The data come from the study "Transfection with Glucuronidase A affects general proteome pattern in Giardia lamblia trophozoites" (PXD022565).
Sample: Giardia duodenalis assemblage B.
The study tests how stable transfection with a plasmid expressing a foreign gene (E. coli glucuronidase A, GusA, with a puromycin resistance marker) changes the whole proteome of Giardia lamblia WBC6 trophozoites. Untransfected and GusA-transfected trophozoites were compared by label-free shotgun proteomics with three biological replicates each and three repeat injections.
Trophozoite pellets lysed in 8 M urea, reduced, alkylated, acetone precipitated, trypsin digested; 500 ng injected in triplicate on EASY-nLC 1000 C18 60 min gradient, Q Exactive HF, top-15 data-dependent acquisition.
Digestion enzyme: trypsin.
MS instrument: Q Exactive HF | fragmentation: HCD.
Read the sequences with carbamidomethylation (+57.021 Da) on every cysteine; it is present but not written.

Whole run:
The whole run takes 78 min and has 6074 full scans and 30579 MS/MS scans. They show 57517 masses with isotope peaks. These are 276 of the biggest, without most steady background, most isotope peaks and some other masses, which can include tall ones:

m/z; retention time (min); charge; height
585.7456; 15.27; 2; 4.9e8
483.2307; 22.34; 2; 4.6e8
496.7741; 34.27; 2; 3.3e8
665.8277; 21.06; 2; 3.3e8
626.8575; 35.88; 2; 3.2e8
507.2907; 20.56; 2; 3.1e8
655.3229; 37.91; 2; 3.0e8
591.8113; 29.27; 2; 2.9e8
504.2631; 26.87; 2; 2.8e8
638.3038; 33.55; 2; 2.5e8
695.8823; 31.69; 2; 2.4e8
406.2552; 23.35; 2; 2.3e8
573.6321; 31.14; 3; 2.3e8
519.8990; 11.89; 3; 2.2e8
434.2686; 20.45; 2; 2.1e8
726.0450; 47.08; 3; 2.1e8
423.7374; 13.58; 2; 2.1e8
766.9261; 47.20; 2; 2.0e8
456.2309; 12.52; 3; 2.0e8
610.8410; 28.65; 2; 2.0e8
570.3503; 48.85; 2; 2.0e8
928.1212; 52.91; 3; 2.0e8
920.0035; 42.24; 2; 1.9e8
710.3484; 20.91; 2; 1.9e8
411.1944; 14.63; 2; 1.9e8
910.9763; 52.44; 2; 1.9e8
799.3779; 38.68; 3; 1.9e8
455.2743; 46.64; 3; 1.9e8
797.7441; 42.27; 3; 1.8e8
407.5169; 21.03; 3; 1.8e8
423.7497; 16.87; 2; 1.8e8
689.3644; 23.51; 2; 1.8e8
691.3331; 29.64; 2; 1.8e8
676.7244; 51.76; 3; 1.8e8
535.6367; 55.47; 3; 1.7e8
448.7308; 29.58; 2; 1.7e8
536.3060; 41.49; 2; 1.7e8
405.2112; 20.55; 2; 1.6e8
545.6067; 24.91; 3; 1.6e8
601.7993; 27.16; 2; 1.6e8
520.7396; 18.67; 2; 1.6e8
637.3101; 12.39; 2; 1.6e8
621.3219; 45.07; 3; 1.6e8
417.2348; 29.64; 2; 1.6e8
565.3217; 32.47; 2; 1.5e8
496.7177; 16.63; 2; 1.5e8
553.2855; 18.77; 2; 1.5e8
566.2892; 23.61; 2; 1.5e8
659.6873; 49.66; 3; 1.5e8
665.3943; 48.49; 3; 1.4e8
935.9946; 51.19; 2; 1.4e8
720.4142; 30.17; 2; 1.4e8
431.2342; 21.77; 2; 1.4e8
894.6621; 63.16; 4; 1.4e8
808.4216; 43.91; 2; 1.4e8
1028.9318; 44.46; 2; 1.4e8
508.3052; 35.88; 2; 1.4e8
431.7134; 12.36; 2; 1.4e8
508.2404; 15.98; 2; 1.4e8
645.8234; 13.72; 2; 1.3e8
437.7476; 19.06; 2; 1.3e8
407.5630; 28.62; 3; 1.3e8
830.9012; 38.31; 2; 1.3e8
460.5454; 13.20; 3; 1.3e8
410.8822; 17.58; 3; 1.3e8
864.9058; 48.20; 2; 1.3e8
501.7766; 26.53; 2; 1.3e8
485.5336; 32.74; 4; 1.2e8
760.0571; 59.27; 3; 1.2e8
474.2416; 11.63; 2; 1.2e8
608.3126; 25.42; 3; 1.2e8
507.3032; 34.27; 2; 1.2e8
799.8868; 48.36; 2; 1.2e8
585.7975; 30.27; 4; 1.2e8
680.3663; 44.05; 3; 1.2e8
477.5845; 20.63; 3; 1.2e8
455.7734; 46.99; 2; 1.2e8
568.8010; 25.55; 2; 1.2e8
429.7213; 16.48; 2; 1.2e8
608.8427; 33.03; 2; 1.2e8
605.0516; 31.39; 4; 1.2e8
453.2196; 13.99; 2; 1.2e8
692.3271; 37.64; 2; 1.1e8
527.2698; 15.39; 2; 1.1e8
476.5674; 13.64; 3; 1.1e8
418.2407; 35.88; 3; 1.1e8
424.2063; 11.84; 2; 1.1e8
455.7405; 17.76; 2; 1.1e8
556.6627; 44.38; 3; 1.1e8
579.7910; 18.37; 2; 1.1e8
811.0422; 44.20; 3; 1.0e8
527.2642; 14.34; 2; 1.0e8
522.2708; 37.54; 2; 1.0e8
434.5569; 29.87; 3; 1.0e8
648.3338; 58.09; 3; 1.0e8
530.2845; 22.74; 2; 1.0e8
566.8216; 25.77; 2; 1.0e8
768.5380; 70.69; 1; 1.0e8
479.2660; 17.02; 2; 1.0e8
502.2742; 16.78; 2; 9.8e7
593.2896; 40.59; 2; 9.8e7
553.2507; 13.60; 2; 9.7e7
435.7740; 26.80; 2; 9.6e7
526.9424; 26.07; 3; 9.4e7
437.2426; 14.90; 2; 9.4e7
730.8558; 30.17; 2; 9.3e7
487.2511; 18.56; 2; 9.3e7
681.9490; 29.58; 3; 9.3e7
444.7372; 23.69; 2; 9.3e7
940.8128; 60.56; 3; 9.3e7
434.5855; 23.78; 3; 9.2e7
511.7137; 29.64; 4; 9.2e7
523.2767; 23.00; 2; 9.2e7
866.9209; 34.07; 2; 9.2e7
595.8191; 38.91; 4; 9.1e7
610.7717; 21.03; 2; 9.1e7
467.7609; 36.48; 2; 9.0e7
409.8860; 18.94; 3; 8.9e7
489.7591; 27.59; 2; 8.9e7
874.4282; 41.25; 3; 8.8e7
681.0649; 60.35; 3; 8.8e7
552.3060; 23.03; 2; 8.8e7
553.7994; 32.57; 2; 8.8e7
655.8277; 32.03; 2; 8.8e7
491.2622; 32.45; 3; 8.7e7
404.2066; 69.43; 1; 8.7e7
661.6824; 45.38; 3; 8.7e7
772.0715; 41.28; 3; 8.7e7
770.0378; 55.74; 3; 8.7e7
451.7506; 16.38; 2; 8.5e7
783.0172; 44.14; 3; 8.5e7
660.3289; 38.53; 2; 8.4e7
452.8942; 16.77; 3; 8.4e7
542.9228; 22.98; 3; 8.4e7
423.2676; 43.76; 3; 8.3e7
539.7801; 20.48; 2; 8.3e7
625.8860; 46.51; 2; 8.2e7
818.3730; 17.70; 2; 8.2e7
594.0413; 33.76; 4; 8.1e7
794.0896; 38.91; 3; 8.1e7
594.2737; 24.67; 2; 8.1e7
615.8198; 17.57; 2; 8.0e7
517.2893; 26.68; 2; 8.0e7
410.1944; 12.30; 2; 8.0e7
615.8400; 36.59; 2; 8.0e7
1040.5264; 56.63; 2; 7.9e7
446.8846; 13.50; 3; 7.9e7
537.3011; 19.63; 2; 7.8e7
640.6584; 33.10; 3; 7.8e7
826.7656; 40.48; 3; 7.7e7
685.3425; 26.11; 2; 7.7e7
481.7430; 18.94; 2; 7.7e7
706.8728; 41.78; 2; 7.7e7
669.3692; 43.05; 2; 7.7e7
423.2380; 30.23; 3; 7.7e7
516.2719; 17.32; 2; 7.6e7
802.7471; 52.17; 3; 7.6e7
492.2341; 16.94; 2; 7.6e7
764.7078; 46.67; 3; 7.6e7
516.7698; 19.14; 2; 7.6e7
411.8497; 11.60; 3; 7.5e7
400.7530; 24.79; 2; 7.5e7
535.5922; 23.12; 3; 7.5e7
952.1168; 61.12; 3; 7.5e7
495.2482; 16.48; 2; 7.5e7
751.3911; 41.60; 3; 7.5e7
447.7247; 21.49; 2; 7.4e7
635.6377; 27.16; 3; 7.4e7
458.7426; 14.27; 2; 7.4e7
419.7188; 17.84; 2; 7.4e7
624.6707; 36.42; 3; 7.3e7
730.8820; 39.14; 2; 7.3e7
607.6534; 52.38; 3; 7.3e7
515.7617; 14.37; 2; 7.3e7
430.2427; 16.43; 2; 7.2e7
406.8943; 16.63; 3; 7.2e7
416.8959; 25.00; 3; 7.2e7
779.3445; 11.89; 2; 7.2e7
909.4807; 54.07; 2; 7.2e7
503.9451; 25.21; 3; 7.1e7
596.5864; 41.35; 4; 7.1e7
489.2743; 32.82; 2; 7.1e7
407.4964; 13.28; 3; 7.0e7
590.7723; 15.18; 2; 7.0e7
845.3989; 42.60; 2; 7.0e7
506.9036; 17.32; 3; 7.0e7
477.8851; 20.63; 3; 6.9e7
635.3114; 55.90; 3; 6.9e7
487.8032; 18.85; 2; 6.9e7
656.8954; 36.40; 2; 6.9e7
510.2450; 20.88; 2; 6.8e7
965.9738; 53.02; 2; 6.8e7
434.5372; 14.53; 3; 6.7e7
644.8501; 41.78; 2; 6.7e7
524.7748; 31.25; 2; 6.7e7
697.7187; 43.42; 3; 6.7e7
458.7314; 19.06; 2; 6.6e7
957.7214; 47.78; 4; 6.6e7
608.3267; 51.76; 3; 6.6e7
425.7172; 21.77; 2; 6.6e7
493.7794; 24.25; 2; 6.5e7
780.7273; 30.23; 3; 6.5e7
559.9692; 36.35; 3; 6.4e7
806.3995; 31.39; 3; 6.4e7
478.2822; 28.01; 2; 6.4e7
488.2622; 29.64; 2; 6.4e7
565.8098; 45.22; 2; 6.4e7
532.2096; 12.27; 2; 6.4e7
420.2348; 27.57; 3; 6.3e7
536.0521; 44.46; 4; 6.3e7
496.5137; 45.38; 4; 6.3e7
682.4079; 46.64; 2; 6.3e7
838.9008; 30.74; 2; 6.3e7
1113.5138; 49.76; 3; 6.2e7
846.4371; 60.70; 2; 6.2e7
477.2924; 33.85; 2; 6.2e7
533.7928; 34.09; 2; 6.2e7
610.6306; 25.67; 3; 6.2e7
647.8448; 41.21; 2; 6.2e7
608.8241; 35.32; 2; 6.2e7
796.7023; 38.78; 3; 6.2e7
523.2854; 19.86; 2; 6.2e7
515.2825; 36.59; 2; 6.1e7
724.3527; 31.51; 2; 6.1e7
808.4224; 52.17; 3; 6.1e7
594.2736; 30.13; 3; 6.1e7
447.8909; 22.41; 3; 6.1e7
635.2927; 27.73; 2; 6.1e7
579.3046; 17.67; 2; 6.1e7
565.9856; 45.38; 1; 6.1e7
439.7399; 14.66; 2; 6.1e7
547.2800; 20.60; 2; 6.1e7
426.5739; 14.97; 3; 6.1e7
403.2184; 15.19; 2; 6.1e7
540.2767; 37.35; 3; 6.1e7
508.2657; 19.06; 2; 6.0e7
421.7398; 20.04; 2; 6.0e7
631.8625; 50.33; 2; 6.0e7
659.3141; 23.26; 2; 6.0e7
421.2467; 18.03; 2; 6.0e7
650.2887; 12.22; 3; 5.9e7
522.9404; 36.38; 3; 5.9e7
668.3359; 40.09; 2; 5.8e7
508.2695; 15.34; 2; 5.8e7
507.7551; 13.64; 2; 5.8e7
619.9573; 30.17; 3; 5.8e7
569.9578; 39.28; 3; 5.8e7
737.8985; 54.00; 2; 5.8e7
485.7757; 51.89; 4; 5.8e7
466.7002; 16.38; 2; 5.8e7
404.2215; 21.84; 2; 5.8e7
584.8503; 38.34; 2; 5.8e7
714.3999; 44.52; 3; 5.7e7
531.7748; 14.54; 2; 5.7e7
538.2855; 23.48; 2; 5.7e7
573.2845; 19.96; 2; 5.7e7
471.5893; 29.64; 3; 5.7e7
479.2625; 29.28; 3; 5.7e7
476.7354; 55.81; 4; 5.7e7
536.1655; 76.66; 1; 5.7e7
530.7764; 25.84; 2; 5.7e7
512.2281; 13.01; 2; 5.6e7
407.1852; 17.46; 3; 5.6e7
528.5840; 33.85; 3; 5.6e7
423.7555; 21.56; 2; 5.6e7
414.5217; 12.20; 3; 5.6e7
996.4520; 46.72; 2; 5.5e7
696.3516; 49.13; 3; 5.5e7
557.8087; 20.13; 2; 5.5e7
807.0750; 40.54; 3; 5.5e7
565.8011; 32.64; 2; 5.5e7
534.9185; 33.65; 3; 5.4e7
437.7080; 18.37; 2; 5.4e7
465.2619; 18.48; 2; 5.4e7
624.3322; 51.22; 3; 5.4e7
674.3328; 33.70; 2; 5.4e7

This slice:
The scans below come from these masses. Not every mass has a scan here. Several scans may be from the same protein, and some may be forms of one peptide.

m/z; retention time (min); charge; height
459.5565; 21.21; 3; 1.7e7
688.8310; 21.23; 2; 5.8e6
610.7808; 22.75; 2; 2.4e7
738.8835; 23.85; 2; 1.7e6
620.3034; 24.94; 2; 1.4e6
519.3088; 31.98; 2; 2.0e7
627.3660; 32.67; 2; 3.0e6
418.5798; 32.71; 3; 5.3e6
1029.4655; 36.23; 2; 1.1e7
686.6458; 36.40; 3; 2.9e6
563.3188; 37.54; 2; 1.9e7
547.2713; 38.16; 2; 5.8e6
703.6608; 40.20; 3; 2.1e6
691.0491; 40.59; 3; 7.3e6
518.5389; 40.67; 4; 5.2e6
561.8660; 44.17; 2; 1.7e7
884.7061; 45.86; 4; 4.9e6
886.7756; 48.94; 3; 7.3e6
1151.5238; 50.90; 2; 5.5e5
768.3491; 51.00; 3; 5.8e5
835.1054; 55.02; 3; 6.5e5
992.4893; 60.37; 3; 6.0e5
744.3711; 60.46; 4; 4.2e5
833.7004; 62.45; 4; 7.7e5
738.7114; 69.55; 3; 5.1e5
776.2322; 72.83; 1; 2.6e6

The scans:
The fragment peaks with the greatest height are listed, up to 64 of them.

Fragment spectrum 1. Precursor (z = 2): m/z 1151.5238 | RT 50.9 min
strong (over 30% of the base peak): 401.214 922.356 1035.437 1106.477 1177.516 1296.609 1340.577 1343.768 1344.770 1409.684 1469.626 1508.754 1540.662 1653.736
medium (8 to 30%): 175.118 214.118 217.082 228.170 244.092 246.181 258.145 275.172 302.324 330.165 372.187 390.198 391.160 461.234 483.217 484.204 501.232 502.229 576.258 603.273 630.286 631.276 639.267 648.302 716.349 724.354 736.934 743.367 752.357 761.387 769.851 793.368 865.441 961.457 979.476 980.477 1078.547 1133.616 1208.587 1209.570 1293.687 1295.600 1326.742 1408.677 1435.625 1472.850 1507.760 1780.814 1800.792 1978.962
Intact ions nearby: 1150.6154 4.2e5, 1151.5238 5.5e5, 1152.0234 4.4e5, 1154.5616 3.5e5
Peaks accounted for: 275.172 [y3], 390.198 [y4], 461.234 [y5], 576.258 [y6], 922.356 [y9], 1035.437 [y10], 1106.477 [y11], 1177.516 [y12], 1340.577 [y13], 1469.626 [y14], 1540.662 [y15], 1653.736 [y16], 1800.792 [y17], 258.145 [b3], 372.187 [b4], 501.232 [b5], 648.302 [b6], 761.387 [b7], 961.457 [b9], 483.217 [b5-18], 484.204 [b5-17], 630.286 [b6-18], 631.276 [b6-17], 743.367 [b7-18], 214.118 [int. VN], 244.092 [int. NE], 391.160 [int. NEF]
Sequence: TGVNEFLAEYAALGCEDADGAK at M+1
Estimated confidence: very high, 99%

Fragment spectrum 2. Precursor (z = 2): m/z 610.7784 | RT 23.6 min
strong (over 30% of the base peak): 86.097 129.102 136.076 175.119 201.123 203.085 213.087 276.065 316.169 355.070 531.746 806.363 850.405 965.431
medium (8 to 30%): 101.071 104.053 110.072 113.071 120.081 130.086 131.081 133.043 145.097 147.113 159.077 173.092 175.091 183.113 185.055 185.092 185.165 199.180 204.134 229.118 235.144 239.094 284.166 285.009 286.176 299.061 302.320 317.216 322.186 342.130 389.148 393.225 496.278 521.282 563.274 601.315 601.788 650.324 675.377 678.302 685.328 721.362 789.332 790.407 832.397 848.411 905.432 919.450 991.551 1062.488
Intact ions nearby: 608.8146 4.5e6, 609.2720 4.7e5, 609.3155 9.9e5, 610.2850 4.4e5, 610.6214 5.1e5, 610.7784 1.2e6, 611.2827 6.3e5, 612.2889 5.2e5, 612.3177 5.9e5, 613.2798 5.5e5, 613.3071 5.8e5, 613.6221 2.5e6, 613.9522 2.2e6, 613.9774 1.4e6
Peaks accounted for: 175.119 [y1], 322.186 [y2], 393.225 [y3], 521.282 [y4], 650.324 [y5], 721.362 [y6], 850.405 [y7], 965.431 [y8], 1062.488 [y9], 531.746 [y9^2+], 159.077 [b2], 832.397 [y7-18], 131.081 [a2], 342.130 [int. PDE], 101.071 [immonium Q], 120.081 [immonium F]
Sequence: GTPDEAEQAFR
Estimated confidence: very high, 99%
Source protein: Alcohol dehydrogenase (NADP(+)) 3 lateral transfer candidate (QR46_0142, A0A132P0J1)

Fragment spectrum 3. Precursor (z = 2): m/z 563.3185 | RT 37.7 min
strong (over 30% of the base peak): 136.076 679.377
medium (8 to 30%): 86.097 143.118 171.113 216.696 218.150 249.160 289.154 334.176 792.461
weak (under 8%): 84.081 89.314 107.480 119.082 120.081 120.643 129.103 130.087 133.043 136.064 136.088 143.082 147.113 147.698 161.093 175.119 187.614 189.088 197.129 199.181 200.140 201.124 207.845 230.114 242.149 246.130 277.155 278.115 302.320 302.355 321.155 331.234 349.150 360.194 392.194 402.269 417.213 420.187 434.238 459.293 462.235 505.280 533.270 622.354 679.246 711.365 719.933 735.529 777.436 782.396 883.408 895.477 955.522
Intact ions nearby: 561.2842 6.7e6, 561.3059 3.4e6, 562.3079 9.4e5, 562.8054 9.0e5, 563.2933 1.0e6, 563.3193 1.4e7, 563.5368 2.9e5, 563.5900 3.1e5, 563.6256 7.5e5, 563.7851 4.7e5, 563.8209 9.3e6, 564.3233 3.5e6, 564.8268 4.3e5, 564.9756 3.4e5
Peaks accounted for: 147.113 [y1], 218.150 [y2], 331.234 [y3], 402.269 [y4], 459.293 [y5], 622.354 [y6], 679.377 [y7], 792.461 [y8], 955.522 [y9], 171.113 [b2], 334.176 [b3], 129.103 [y1-18], 130.087 [y1-17], 200.140 [y2-18], 201.124 [y2-17], 143.118 [a2], 242.149 [int. GAI], 249.160 [int. LY-28], 277.155 [int. LY], 278.115 [int. GYG], 349.150 [int. GYGA], 84.081 [immonium K-17], 86.097 [immonium L/I], 136.076 [immonium Y]
Sequence: GLYLGYGAIAK
Estimated confidence: very high, 99%
Source protein: Alcohol dehydrogenase (NADP(+)) 3 lateral transfer candidate (QR46_0142, A0A132P0J1)

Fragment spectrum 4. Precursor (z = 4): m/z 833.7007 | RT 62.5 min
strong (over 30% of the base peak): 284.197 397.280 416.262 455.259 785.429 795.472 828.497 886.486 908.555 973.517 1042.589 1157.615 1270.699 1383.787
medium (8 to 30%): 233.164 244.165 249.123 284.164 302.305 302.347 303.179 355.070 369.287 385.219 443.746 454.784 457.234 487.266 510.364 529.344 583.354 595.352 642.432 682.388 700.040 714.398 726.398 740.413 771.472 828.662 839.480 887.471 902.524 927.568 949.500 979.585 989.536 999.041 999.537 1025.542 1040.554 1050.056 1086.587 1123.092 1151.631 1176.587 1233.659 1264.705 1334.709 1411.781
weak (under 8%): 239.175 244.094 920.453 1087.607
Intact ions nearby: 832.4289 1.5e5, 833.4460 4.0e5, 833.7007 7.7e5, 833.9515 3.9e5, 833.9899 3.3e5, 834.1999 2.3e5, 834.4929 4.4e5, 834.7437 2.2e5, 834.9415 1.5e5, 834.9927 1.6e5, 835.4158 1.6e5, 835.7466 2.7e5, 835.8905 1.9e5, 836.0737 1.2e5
Peaks accounted for: 244.165 [y2], 455.259 [y4], 583.354 [y5], 714.398 [y6], 785.429 [y7], 886.486 [y8], 443.746 [y8^2+], 973.517 [y9], 487.266 [y9^2+], 1086.587 [y10], 1233.659 [y11], 1334.709 [y12], 1176.587 [y21^2+], 385.219 [b3], 595.352 [b5], 682.388 [b6], 795.472 [b7], 908.555 [b8], 454.784 [b8^2+], 979.585 [b9], 1151.631 [b11], 1264.705 [b12], 1411.781 [b13], 949.500 [b17^2+], 999.041 [b18^2+], 700.040 [b19^3+], 1123.092 [b20^2+], 1040.554 [b19-18^2+], 1383.787 [a13], 249.123 [int. TF], 999.537 [b18^2+ isotope]
Sequence: LRDPLSLIAGDLFKDNEVTFLSTAMKPNPK at M+1
Estimated confidence: very high, 99%

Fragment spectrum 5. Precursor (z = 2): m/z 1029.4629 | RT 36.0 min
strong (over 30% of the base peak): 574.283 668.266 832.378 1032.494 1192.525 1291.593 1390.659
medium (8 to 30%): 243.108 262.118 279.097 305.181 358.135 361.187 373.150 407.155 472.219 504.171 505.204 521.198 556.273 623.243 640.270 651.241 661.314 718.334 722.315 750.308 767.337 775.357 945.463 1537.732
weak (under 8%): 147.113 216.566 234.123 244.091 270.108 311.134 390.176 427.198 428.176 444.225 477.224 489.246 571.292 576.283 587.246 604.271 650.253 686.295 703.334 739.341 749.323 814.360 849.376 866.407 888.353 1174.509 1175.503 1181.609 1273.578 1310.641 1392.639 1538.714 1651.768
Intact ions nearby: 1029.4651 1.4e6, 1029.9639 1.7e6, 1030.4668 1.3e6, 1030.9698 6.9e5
Peaks accounted for: 147.113 [y1], 305.181 [y3], 574.283 [y6], 661.314 [y7], 718.334 [y8], 775.357 [y9], 832.378 [y10], 945.463 [y11], 1032.494 [y12], 1192.525 [y13], 1291.593 [y14], 1390.659 [y15], 1537.732 [y16], 1651.768 [y17], 279.097 [b2], 407.155 [b3], 521.198 [b4], 668.266 [b5], 767.337 [b6], 866.407 [b7], 556.273 [y6-18], 814.360 [y10-18], 1174.509 [y13-18], 1175.503 [y13-17], 1273.578 [y14-18], 504.171 [b4-17], 650.253 [b5-18], 651.241 [b5-17], 749.323 [b6-18], 750.308 [b6-17], 849.376 [b7-17], 640.270 [a5], 739.341 [a6], 234.123 [int. NF-28], 243.108 [int. QN], 244.091 [int. DQ], 262.118 [int. NF], 270.108 [int. PGD], 358.135 [int. DQN], 361.187 [int. NFV], 390.176 [int. QNF], 428.176 [int. PGDSA], 489.246 [int. QNFV], 505.204 [int. DQNF]
Sequence: YDQNFVVCSIGGGSPGDSAK
Estimated confidence: very high, 99%
Source protein: Alcohol dehydrogenase (NADP(+)) 3 lateral transfer candidate (QR46_0142, A0A132P0J1)

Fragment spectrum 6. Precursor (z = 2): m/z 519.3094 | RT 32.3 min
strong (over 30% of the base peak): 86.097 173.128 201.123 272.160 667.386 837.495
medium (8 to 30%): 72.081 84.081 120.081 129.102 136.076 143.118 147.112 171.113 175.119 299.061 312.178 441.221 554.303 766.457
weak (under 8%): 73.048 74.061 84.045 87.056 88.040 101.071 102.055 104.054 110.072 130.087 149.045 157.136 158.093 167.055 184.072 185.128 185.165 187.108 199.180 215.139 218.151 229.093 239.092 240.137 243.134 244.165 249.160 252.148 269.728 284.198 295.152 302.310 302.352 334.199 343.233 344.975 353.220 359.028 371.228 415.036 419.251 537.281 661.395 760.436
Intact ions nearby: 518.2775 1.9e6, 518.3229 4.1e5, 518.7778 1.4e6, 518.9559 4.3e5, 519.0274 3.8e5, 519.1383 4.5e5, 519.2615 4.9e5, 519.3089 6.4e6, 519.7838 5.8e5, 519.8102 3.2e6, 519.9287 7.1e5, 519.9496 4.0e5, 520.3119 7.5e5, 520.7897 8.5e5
Peaks accounted for: 175.119 [y1], 312.178 [y2], 441.221 [y3], 554.303 [y4], 667.386 [y5], 334.199 [y5^2+], 766.457 [y6], 837.495 [y7], 419.251 [y7^2+], 201.123 [b2], 272.160 [b3], 371.228 [b4], 158.093 [y1-17], 295.152 [y2-17], 537.281 [y4-17], 353.220 [b4-18], 173.128 [a2], 244.165 [a3], 343.233 [a4], 143.118 [int. AV-28], 171.113 [int. AV], 185.128 [int. IA], 215.139 [int. LE-28], 243.134 [int. LE], 284.198 [int. IAV], 72.081 [immonium V], 84.045 [immonium E-18], 86.097 [immonium L/I], 102.055 [immonium E], 110.072 [immonium H]
Sequence: SIAVLLEHR
Estimated confidence: very high, 99%
Source protein: Alcohol dehydrogenase (NADP(+)) 3 lateral transfer candidate (QR46_0142, A0A132P0J1)

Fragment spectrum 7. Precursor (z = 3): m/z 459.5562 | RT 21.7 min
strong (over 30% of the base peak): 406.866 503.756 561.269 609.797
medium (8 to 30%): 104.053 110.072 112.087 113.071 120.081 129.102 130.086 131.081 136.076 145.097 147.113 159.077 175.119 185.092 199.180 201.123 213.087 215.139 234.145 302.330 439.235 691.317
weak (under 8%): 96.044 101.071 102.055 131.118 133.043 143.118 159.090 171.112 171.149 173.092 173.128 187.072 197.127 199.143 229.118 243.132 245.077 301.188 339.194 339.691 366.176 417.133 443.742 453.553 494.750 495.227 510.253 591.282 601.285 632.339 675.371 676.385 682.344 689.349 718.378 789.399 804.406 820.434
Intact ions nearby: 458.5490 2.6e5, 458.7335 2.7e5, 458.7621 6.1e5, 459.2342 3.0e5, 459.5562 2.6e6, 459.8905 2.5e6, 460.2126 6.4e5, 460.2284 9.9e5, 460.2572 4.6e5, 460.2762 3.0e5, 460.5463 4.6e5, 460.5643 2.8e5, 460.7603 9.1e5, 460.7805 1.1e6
Relative to scan 2, this peptide measures about 156.10 Da heavier. The peaks in common include scan 2's b2 and y1. Moved by the same mass, divided by the ion's charge: that scan's y9^2+ to 609.797 (y10^2+ here).
Peaks accounted for: 175.119 [y1], 339.194 [y5^2+], 439.235 [y7^2+], 503.756 [y8^2+], 561.269 [y9^2+], 609.797 [y10^2+], 406.866 [y10^3+], 159.077 [b2], 789.399 [y6-17], 494.750 [y8-18^2+], 601.285 [y10-17^2+], 131.081 [a2], 453.553 [precursor-18^3+], 185.092 [int. PD-28], 213.087 [int. PD], 245.077 [int. DE], 101.071 [immonium Q], 102.055 [immonium E], 112.087 [immonium R-17], 120.081 [immonium F]
Sequence: GTPDEAEQAFRR
Estimated confidence: very high, 99%
Source protein: Alcohol dehydrogenase (NADP(+)) 3 lateral transfer candidate (QR46_0142, A0A132P0J1)

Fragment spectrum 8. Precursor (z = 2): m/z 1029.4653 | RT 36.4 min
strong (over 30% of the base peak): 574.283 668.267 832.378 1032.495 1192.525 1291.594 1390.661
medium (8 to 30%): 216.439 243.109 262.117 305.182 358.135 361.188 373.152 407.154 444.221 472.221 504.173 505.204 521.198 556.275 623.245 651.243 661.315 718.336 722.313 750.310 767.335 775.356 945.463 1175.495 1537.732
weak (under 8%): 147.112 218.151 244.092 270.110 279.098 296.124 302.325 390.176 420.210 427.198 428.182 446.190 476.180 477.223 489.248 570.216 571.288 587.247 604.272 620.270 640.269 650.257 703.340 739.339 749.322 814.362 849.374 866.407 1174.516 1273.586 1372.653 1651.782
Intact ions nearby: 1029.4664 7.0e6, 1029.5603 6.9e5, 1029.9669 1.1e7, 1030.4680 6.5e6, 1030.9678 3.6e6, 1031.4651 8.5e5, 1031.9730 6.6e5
Same precursor as scan 5 and at about the same time. Shared peaks include that scan's y10, y11, y12, y13, y14, y15, y16 and y17.
Peaks accounted for: 147.112 [y1], 218.151 [y2], 305.182 [y3], 420.210 [y4], 574.283 [y6], 661.315 [y7], 718.336 [y8], 775.356 [y9], 832.378 [y10], 945.463 [y11], 1032.495 [y12], 1192.525 [y13], 1291.594 [y14], 1390.661 [y15], 1537.732 [y16], 1651.782 [y17], 279.098 [b2], 407.154 [b3], 521.198 [b4], 668.267 [b5], 767.335 [b6], 866.407 [b7], 556.275 [y6-18], 814.362 [y10-18], 1174.516 [y13-18], 1175.495 [y13-17], 1273.586 [y14-18], 1372.653 [y15-18], 504.173 [b4-17], 650.257 [b5-18], 651.243 [b5-17], 749.322 [b6-18], 750.310 [b6-17], 849.374 [b7-17], 640.269 [a5], 739.339 [a6], 243.109 [int. QN], 244.092 [int. DQ], 262.117 [int. NF], 270.110 [int. PGD], 358.135 [int. DQN], 361.188 [int. NFV], 390.176 [int. QNF], 489.248 [int. QNFV], 505.204 [int. DQNF]
Sequence: YDQNFVVCSIGGGSPGDSAK
Estimated confidence: very high, 99%
Source protein: Alcohol dehydrogenase (NADP(+)) 3 lateral transfer candidate (QR46_0142, A0A132P0J1)

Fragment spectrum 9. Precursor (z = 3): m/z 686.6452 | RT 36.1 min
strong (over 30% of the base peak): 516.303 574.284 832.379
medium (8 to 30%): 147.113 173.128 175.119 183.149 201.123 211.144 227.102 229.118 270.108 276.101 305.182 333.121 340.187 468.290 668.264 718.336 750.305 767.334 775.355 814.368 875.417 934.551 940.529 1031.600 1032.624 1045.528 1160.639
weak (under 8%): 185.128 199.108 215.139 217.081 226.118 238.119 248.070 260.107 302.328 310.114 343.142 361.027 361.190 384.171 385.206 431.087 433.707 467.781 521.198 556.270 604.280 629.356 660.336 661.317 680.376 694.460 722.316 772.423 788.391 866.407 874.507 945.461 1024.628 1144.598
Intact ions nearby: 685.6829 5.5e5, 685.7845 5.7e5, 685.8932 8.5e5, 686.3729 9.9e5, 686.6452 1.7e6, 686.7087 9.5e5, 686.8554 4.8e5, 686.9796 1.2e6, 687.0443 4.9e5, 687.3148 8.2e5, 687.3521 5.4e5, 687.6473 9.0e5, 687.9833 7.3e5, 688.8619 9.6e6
The same neutral mass as scan 8, at another charge and at about the same time. Shared peaks include scan 8's y1, y3, y6, y7, y8, y9, y10 and y11.
Peaks accounted for: 147.113 [y1], 305.182 [y3], 574.284 [y6], 661.317 [y7], 718.336 [y8], 775.355 [y9], 832.379 [y10], 945.461 [y11], 521.198 [b4], 668.264 [b5], 767.334 [b6], 866.407 [b7], 201.123 [y2-17], 556.270 [y6-18], 814.368 [y10-18], 750.305 [b6-17], 270.108 [int. PGD]
Sequence: YDQNFVVCSIGGGSPGDSAK
Estimated confidence: very high, 99%
Source protein: Alcohol dehydrogenase (NADP(+)) 3 lateral transfer candidate (QR46_0142, A0A132P0J1)
Likely also present: DLVGLSQEDLQR, charge 2, m/z 686.86; its peaks: 175.119 [y1], 229.118 [b2], 385.206 [b4], 788.391 [y6], 875.417 [y7], 1045.528 [y9], 1144.598 [y10]

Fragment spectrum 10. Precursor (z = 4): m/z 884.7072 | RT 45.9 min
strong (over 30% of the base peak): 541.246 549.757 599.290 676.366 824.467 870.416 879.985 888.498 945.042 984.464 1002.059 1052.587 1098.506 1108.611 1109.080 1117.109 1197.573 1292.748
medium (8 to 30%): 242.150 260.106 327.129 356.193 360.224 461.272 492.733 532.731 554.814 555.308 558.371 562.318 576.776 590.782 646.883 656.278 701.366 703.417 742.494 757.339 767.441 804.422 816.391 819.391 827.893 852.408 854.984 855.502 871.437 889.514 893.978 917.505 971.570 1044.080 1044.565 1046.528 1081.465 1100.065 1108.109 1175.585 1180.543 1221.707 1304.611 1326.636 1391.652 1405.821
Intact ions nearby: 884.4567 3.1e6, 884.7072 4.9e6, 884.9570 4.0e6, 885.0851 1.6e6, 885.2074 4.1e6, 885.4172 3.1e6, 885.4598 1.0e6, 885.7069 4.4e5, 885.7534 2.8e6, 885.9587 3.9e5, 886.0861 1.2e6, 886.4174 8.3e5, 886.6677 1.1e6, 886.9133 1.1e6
Peaks accounted for: 558.371 [y5], 742.494 [y7], 971.570 [y9], 1108.611 [y10], 554.814 [y10^2+], 1221.707 [y11], 1292.748 [y12], 646.883 [y12^2+], 1405.821 [y13], 703.417 [y13^2+], 767.441 [y14^2+], 824.467 [y15^2+], 888.498 [y16^2+], 945.042 [y17^2+], 1002.059 [y18^2+], 1052.587 [y19^2+], 1117.109 [y20^2+], 879.985 [y16-17^2+], 1044.080 [y19-17^2+], 1108.109 [y20-18^2+], 242.150 [int. LQ], 356.193 [int. NLQ]
Sequence: SLAEMDDTLNNVETNLQNQIAIHNDAIAALRK
Estimated confidence: high, 90%

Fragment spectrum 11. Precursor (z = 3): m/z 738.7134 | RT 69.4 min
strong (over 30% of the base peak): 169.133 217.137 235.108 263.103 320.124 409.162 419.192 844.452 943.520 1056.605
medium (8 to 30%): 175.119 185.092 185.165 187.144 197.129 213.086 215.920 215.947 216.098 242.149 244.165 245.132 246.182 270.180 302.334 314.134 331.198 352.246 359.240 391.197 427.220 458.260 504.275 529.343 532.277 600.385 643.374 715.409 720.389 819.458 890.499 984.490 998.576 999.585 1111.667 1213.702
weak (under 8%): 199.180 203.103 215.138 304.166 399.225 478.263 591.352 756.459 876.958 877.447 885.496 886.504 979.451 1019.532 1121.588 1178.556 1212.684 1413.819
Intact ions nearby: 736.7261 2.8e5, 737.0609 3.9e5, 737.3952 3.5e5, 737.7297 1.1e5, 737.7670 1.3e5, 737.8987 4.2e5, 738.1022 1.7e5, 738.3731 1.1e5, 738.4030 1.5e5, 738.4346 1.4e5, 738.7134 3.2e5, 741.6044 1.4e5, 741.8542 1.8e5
Peaks accounted for: none
Sequence: no reliable match
Several fragments fit a peptide of similar m/z: DFGVLVEDAGIALR, charge 2, m/z 737.90; its peaks: 175.119 [y1], 263.103 [b2], 320.124 [b3], 359.240 [y3], 419.192 [b4], 529.343 [y5], 532.277 [b5], 600.385 [y6], 715.409 [y7], 844.452 [y8], 943.520 [y9], 1056.605 [y10]

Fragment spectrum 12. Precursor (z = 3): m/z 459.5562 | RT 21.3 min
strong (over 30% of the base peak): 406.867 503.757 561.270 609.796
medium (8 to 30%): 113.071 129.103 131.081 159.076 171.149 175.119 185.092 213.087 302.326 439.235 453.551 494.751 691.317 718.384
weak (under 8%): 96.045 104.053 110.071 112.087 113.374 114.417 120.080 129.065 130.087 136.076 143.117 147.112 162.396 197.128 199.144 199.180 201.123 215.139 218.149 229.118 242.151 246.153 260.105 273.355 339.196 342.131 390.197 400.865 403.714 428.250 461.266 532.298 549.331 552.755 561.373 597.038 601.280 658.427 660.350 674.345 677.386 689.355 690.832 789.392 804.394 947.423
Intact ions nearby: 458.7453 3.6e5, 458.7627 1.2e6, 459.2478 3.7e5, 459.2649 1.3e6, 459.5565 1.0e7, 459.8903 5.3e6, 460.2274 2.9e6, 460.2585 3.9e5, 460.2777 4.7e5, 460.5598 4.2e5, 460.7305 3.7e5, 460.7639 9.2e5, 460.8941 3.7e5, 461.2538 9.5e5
The same precursor as scan 7 and at about the same time. The peaks in common include scan 7's b2, y1, y5^2+, y7^2+, y8^2+, y9^2+, y10^2+ and y10^3+.
Peaks accounted for: 175.119 [y1], 549.331 [y4], 677.386 [y5], 339.196 [y5^2+], 403.714 [y6^2+], 439.235 [y7^2+], 503.757 [y8^2+], 561.270 [y9^2+], 609.796 [y10^2+], 406.867 [y10^3+], 159.076 [b2], 461.266 [y3-17], 532.298 [y4-17], 494.751 [y8-18^2+], 552.755 [y9-17^2+], 601.280 [y10-17^2+], 131.081 [a2], 453.551 [precursor-18^3+], 185.092 [int. PD-28], 213.087 [int. PD], 342.131 [int. PDE], 112.087 [immonium R-17], 120.080 [immonium F]
Sequence: GTPDEAEQAFRR
Estimated confidence: very high, 99%
Source protein: Alcohol dehydrogenase (NADP(+)) 3 lateral transfer candidate (QR46_0142, A0A132P0J1)

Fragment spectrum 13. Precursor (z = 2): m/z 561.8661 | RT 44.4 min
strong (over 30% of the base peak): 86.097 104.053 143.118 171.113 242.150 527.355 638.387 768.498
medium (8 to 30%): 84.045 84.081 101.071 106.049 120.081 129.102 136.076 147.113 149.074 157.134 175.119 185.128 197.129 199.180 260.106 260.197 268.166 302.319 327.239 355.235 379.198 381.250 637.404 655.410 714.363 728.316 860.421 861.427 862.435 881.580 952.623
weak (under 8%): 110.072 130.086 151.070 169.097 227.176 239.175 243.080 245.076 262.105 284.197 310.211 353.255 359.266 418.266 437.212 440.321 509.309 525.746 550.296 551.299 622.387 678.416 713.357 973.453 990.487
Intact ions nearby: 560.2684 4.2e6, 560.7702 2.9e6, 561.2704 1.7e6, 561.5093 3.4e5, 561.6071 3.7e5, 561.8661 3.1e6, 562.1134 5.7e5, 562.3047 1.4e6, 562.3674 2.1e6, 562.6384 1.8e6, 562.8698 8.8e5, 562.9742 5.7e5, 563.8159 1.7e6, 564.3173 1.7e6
Peaks accounted for: 147.113 [y1], 260.197 [y2], 359.266 [y3], 527.355 [y5], 655.410 [y6], 768.498 [y7], 881.580 [y8], 952.623 [y9], 171.113 [b2], 242.150 [b3], 355.235 [b4], 129.102 [y1-18], 130.086 [y1-17], 638.387 [y6-17], 143.118 [a2], 327.239 [a4], 157.134 [int. LA-28], 169.097 [int. PA], 185.128 [int. LA], 199.180 [int. LL-28], 227.176 [int. LL], 268.166 [int. PAV], 284.197 [int. AVL], 381.250 [int. PAVL], 84.045 [immonium Q-17], 84.081 [immonium K-17], 86.097 [immonium L/I], 101.071 [immonium Q]
Sequence: GLALLQPAVLK
Estimated confidence: very high, 99%
Source protein: Alcohol dehydrogenase (NADP(+)) 3 lateral transfer candidate (QR46_0142, A0A132P0J1)

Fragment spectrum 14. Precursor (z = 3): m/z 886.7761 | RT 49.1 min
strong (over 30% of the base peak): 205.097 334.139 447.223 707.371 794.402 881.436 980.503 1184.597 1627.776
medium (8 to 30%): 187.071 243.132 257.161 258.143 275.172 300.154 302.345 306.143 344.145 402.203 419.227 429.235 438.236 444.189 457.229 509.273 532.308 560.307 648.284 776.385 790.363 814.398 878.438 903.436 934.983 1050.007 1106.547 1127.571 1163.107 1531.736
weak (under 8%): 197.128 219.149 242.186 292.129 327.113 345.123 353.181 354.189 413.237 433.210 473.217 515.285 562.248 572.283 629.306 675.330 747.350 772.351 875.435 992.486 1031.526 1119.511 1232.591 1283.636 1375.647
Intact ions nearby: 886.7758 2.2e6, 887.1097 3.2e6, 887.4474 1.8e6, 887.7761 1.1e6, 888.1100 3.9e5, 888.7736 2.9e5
Peaks accounted for: 275.172 [y2], 438.236 [y3], 509.273 [y4], 707.371 [y6], 354.189 [y6^2+], 794.402 [y7], 881.436 [y8], 980.503 [y9], 1127.571 [y10], 1184.597 [y11], 1627.776 [y15], 814.398 [y15^2+], 878.438 [y16^2+], 934.983 [y17^2+], 992.486 [y18^2+], 1050.007 [y19^2+], 1106.547 [y20^2+], 1163.107 [y21^2+], 205.097 [b2], 334.139 [b3], 447.223 [b4], 560.307 [b5], 675.330 [b6], 790.363 [b7], 903.436 [b8], 1031.526 [b9], 1375.647 [b12], 1531.736 [b14], 257.161 [y2-18], 258.143 [y2-17], 776.385 [y7-18], 772.351 [b7-18], 306.143 [a3], 419.227 [a4], 532.308 [a5], 187.071 [int. GE], 242.186 [int. LK], 243.132 [int. EI], 292.129 [int. YQ], 300.154 [int. GEI], 327.113 [int. PSC-18], 344.145 [int. LDD], 345.123 [int. PSC], 413.237 [int. GEIL], 433.210 [int. PTAY], 444.189 [int. PSCV], 457.229 [int. ILDD], 473.217 [int. KPSC], 648.284 [int. PSCVGF]
Sequence: FGEILDDLKPSCVGFVSSPTAYQK
Estimated confidence: very high, 99%
Source protein: a variant or close relative of Alcohol dehydrogenase (NADP(+)) 3 lateral transfer candidate (QR46_0142, A0A132P0J1)

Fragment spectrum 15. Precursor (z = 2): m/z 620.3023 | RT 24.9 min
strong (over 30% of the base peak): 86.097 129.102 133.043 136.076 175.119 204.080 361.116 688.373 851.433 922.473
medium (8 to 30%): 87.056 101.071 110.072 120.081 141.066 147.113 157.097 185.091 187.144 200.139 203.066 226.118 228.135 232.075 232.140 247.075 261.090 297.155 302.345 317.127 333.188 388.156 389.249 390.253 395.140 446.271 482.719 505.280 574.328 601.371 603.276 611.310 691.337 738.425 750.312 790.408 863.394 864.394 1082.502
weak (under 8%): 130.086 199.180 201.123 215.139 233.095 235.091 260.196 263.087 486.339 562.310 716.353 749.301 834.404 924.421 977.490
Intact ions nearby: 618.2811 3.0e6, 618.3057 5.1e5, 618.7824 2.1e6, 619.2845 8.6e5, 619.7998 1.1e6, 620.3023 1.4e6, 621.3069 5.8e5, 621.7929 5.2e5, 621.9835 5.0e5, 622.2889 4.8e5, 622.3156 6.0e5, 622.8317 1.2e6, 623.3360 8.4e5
Peaks accounted for: 175.119 [y1], 232.140 [y2], 333.188 [y3], 446.271 [y4], 574.328 [y5], 688.373 [y6], 851.433 [y7], 922.473 [y8], 1082.502 [y9], 157.097 [b2], 317.127 [b3], 834.404 [y7-17], 129.102 [a2], 187.144 [int. LT-28], 204.080 [int. CA-28], 215.139 [int. LT], 232.075 [int. CA], 395.140 [int. CAY], 86.097 [immonium L/I], 87.056 [immonium N], 101.071 [immonium Q], 133.043 [immonium C(cam)], 136.076 [immonium Y]
Sequence: GVCAYNQLTGR at M+1
Estimated confidence: high, 90%

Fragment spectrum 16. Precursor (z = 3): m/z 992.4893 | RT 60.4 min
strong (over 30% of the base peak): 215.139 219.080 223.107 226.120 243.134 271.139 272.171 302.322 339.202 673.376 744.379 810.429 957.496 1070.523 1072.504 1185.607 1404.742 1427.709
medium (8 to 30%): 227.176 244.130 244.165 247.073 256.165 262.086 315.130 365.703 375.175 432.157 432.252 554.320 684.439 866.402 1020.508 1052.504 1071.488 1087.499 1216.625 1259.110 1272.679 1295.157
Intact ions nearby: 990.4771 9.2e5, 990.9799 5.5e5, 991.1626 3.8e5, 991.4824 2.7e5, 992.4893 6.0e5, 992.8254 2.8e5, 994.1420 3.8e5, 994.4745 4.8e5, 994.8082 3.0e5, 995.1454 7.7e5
Peaks accounted for: 673.376 [y5], 810.429 [y6], 957.496 [y7], 1072.504 [y8], 1185.607 [y9], 1427.709 [y11], 1087.499 [y17^2+], 1259.110 [y20^2+], 256.165 [b3], 339.202 [b4-18]
Sequence: AALTTTELAFDSYYELLDFHHYVVR at M+1
Estimated confidence: high, 90%

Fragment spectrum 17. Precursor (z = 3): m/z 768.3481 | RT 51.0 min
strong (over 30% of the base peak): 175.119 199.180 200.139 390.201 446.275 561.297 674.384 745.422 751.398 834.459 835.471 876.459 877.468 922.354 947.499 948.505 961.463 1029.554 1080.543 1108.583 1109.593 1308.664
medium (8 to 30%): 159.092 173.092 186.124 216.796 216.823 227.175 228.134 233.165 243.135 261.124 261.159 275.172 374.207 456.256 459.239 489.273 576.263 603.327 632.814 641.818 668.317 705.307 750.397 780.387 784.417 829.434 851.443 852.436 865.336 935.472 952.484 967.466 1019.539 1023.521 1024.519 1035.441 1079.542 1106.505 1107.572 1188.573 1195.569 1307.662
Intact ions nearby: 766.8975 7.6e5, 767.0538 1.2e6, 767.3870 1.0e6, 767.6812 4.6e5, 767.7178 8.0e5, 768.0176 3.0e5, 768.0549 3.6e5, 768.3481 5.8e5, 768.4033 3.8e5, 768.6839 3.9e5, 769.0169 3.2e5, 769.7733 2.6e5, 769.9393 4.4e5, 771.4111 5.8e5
Peaks accounted for: 275.172 [y3], 390.201 [y4], 576.263 [y6], 705.307 [y7], 865.336 [y8], 922.354 [y9], 1035.441 [y10], 961.463 [b9], 1195.569 [b11], 200.139 [y2-18]
Sequence: TGVNEFLAEYAALGCEDADGAK at M+2
Estimated confidence: high, 90%

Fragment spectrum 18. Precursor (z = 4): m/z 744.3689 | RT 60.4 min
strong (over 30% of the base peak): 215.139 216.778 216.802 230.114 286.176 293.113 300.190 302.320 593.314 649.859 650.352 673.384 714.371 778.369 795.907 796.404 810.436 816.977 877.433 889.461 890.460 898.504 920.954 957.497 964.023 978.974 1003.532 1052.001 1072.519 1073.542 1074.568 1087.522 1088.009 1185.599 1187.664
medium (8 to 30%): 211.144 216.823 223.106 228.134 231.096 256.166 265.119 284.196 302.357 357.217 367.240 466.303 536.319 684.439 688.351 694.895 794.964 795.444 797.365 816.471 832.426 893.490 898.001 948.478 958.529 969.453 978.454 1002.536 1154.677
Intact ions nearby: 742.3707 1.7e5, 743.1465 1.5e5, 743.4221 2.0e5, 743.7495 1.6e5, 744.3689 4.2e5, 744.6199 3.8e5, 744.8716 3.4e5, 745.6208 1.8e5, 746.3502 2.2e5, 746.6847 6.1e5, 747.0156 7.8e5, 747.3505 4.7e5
Peaks accounted for: 536.319 [y4], 673.384 [y5], 810.436 [y6], 957.497 [y7], 1072.519 [y8], 1185.599 [y9], 593.314 [y9^2+], 649.859 [y10^2+], 714.371 [y11^2+], 795.907 [y12^2+], 877.433 [y13^2+], 920.954 [y14^2+], 978.454 [y15^2+], 1052.001 [y16^2+], 1087.522 [y17^2+], 256.166 [b3], 357.217 [b4], 688.351 [b7], 969.453 [y15-18^2+], 286.176 [int. ALT], 796.404 [y12^2+ isotope]
Sequence: AALTTTELAFDSYYELLDFHHYVVR
Estimated confidence: very high, 99%

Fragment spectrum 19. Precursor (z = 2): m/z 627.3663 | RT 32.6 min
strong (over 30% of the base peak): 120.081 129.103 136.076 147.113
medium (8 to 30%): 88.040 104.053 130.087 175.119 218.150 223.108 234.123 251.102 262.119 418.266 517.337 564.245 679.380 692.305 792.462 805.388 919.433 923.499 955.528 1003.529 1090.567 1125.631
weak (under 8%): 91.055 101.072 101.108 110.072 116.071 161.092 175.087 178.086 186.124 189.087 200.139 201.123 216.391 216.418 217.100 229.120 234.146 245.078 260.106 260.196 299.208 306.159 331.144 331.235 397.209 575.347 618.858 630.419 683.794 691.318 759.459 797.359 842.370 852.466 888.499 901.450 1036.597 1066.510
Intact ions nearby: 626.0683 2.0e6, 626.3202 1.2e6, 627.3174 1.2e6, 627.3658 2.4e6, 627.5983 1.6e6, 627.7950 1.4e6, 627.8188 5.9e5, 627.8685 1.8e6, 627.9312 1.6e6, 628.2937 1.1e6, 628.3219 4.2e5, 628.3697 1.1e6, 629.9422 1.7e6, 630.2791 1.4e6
Against scan 3, this peptide measures about 128.10 Da heavier. Shared peaks include scan 3's y1, y2, y3, y7, y8 and y9. Shifted by that mass: scan 3's b2 to 299.208 (b3 here).
Peaks accounted for: 147.113 [y1], 218.150 [y2], 331.235 [y3], 679.380 [y7], 792.462 [y8], 955.528 [y9], 1125.631 [y11], 186.124 [b2], 299.208 [b3], 852.466 [b8], 923.499 [b9], 129.103 [y1-18], 130.087 [y1-17], 200.139 [y2-18], 201.123 [y2-17], 101.108 [a1], 618.858 [precursor-17^2+], 136.076 [immonium Y]
Sequence: KGLYLGYGAIAK
Estimated confidence: very high, 99%
Source protein: Alcohol dehydrogenase (NADP(+)) 3 lateral transfer candidate (QR46_0142, A0A132P0J1)
Likely also present: YSDEEIVGTLK, charge 2, m/z 627.32; its peaks: 251.102 [b2], 260.196 [y2], 418.266 [y4], 517.337 [y5], 630.419 [y6], 759.459 [y7], 888.499 [y8], 1003.529 [y9], 1090.567 [y10]

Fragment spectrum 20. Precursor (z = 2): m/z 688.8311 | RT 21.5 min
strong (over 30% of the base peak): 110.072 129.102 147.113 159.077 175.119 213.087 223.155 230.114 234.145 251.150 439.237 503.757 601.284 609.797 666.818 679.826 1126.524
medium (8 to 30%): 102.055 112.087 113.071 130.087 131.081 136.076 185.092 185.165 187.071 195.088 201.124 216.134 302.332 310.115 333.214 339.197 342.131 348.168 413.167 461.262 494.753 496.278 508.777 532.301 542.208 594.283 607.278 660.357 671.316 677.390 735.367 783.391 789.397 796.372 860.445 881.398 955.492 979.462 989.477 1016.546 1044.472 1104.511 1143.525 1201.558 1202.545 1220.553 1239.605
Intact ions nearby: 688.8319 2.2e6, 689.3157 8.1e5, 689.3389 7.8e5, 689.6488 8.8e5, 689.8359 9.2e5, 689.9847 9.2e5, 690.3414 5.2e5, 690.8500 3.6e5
Same neutral mass as scan 7, at another charge and at about the same time. Recurring here: scan 7's b2, y1, y7^2+, y8^2+ and y10^2+.
Peaks accounted for: 175.119 [y1], 677.390 [y5], 439.237 [y7^2+], 503.757 [y8^2+], 609.797 [y10^2+], 159.077 [b2], 1202.545 [b11], 461.262 [y3-17], 532.301 [y4-17], 660.357 [y5-17], 789.397 [y6-17], 860.445 [y7-17], 989.477 [y8-17], 494.753 [y8-18^2+], 1104.511 [y9-17], 1201.558 [y10-17], 601.284 [y10-17^2+], 131.081 [a2], 679.826 [precursor-18^2+], 185.092 [int. PD-28], 213.087 [int. PD], 342.131 [int. PDE], 413.167 [int. PDEA], 542.208 [int. PDEAE], 102.055 [immonium E], 112.087 [immonium R-17]
Sequence: GTPDEAEQAFRR
Estimated confidence: high, 90%
Source protein: Alcohol dehydrogenase (NADP(+)) 3 lateral transfer candidate (QR46_0142, A0A132P0J1)
Likely also present: TGAASSSGSDNDPALKAEMEK, charge 3, m/z 689.32; its peaks: 147.113 [y1], 230.114 [b3], 607.278 [y5], 735.367 [y6], 1016.546 [y9]

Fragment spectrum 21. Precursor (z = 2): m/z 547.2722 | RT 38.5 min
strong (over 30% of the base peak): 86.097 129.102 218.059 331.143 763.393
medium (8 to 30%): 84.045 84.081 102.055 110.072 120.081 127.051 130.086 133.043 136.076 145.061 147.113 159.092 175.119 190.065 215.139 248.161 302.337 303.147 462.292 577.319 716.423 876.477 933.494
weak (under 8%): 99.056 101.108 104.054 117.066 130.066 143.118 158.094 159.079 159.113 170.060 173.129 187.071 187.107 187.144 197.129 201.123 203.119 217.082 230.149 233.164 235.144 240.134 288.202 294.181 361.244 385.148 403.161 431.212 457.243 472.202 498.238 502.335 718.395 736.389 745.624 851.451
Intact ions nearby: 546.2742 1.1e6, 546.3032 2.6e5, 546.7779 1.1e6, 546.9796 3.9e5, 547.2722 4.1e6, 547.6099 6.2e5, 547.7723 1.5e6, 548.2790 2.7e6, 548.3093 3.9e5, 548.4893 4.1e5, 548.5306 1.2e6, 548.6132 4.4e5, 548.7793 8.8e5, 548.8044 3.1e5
Peaks accounted for: 147.113 [y1], 248.161 [y2], 361.244 [y3], 462.292 [y4], 577.319 [y5], 763.393 [y6], 876.477 [y7], 218.059 [b2], 331.143 [b3], 129.102 [y1-18], 130.086 [y1-17], 230.149 [y2-18], 133.043 [a1], 190.065 [a2], 303.147 [a3], 187.144 [int. TI-28], 197.129 [int. TI-18], 215.139 [int. TI], 217.082 [int. DT], 385.148 [int. WDT-18], 403.161 [int. WDT], 431.212 [int. DTIT], 84.081 [immonium K-17], 86.097 [immonium L/I], 101.108 [immonium K], 159.092 [immonium W]
Sequence: CGLWDTITK
Estimated confidence: very high, 99%
Source protein: a variant or close relative of Alcohol dehydrogenase (NADP(+)) 3 lateral transfer candidate (QR46_0142, A0A132P0J1)

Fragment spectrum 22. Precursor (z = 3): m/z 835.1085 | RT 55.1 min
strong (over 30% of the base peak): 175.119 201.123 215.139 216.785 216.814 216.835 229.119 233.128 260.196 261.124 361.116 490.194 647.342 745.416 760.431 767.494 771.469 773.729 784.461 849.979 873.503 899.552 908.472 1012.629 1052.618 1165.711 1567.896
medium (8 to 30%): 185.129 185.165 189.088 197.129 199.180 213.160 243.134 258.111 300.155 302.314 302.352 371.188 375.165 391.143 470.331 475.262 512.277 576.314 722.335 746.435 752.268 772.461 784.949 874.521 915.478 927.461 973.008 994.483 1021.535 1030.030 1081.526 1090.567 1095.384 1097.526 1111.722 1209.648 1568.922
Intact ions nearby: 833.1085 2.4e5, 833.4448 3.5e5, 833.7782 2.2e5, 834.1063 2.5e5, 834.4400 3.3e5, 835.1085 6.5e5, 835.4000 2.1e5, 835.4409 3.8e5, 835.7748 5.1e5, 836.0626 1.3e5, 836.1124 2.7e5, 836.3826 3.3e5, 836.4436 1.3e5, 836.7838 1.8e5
Peaks accounted for: 260.196 [y2], 771.469 [y7], 899.552 [y8], 1012.629 [y9], 1111.722 [y10], 1567.896 [y14], 784.461 [y14^2+], 849.979 [y15^2+], 973.008 [y17^2+], 1030.030 [y18^2+], 773.729 [y20^3+], 185.129 [b2], 1021.535 [y18-17^2+], 361.116 [int. NDM], 375.165 [int. PYN], 490.194 [int. PYND], 752.268 [int. PYNDMM]
Sequence: LAPYNDMMPDMIVLKPVDTVIK
Estimated confidence: high, 90%

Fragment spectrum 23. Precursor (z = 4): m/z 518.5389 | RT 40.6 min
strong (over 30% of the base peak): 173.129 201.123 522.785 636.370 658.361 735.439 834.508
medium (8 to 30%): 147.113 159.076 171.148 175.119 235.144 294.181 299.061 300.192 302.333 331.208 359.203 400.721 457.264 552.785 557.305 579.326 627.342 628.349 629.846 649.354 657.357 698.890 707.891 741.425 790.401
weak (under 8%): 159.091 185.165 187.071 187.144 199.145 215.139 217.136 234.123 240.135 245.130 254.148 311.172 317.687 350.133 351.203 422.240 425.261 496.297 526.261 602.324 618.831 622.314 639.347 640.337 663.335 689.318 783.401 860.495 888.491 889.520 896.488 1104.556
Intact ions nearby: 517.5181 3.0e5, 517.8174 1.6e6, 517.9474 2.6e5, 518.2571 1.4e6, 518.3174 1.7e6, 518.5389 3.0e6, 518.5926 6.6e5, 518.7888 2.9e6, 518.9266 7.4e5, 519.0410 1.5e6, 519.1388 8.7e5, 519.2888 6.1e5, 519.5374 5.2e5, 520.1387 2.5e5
Peaks accounted for: 175.119 [y1], 331.208 [y3], 557.305 [y5], 400.721 [y7^2+], 457.264 [y8^2+], 522.785 [y9^2+], 579.326 [y10^2+], 629.846 [y11^2+], 658.361 [y12^2+], 707.891 [y13^2+], 657.357 [b6], 649.354 [y12-18^2+], 698.890 [y13-18^2+], 240.135 [b2-18], 311.172 [b3-18], 526.261 [b5-18], 639.347 [b6-18], 896.488 [b9-18]
Sequence: EKATNLVGTLMLSRPEVGR
Estimated confidence: very high, 99%
Likely also present: SLVVITAGFK, charge 2, m/z 517.82; its peaks: 147.113 [y1], 201.123 [b2], 294.181 [y2], 300.192 [b3], 351.203 [y3], 422.240 [y4], 636.370 [y6], 735.439 [y7], 834.508 [y8]

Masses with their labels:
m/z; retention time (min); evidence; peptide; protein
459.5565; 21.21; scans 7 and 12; GTPDEAEQAFRR; Alcohol dehydrogenase (NADP(+)) 3 lateral transfer candidate (A0A132P0J1)
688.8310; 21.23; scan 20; GTPDEAEQAFRR; Alcohol dehydrogenase (NADP(+)) 3 lateral transfer candidate (A0A132P0J1)
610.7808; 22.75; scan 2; GTPDEAEQAFR; Alcohol dehydrogenase (NADP(+)) 3 lateral transfer candidate (A0A132P0J1)
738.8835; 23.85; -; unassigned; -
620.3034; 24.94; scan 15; GVCAYNQLTGR at M+1; -
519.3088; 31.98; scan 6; SIAVLLEHR; Alcohol dehydrogenase (NADP(+)) 3 lateral transfer candidate (A0A132P0J1)
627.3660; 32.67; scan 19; KGLYLGYGAIAK; Alcohol dehydrogenase (NADP(+)) 3 lateral transfer candidate (A0A132P0J1)
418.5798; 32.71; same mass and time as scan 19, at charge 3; KGLYLGYGAIAK; Alcohol dehydrogenase (NADP(+)) 3 lateral transfer candidate (A0A132P0J1)
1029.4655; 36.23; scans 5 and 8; YDQNFVVCSIGGGSPGDSAK; Alcohol dehydrogenase (NADP(+)) 3 lateral transfer candidate (A0A132P0J1)
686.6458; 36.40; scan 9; YDQNFVVCSIGGGSPGDSAK; Alcohol dehydrogenase (NADP(+)) 3 lateral transfer candidate (A0A132P0J1)
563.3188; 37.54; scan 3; GLYLGYGAIAK; Alcohol dehydrogenase (NADP(+)) 3 lateral transfer candidate (A0A132P0J1)
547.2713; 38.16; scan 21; CGLWDTITK; a variant or close relative of Alcohol dehydrogenase (NADP(+)) 3 lateral transfer candidate (A0A132P0J1)
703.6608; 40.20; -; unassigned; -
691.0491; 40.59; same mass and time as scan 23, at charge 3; EKATNLVGTLMLSRPEVGR; -
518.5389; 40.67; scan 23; EKATNLVGTLMLSRPEVGR; -
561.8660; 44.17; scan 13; GLALLQPAVLK; Alcohol dehydrogenase (NADP(+)) 3 lateral transfer candidate (A0A132P0J1)
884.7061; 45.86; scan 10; SLAEMDDTLNNVETNLQNQIAIHNDAIAALRK; -
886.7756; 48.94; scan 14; FGEILDDLKPSCVGFVSSPTAYQK; a variant or close relative of Alcohol dehydrogenase (NADP(+)) 3 lateral transfer candidate (A0A132P0J1)
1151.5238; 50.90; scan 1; TGVNEFLAEYAALGCEDADGAK at M+1; -
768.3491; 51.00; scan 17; TGVNEFLAEYAALGCEDADGAK at M+2; -
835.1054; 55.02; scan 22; LAPYNDMMPDMIVLKPVDTVIK; -
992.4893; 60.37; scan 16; AALTTTELAFDSYYELLDFHHYVVR at M+1; -
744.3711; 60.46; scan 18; AALTTTELAFDSYYELLDFHHYVVR; -
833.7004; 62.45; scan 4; LRDPLSLIAGDLFKDNEVTFLSTAMKPNPK at M+1; -
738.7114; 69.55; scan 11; unassigned; -
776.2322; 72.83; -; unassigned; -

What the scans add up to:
- Scans 2, 3, 5, 6, 7, 8, 9, 12, 13, 14, 19, 20 and 21: 9 peptides of Alcohol dehydrogenase (NADP(+)) 3 lateral transfer candidate (QR46_0142, A0A132P0J1) or of its close relatives.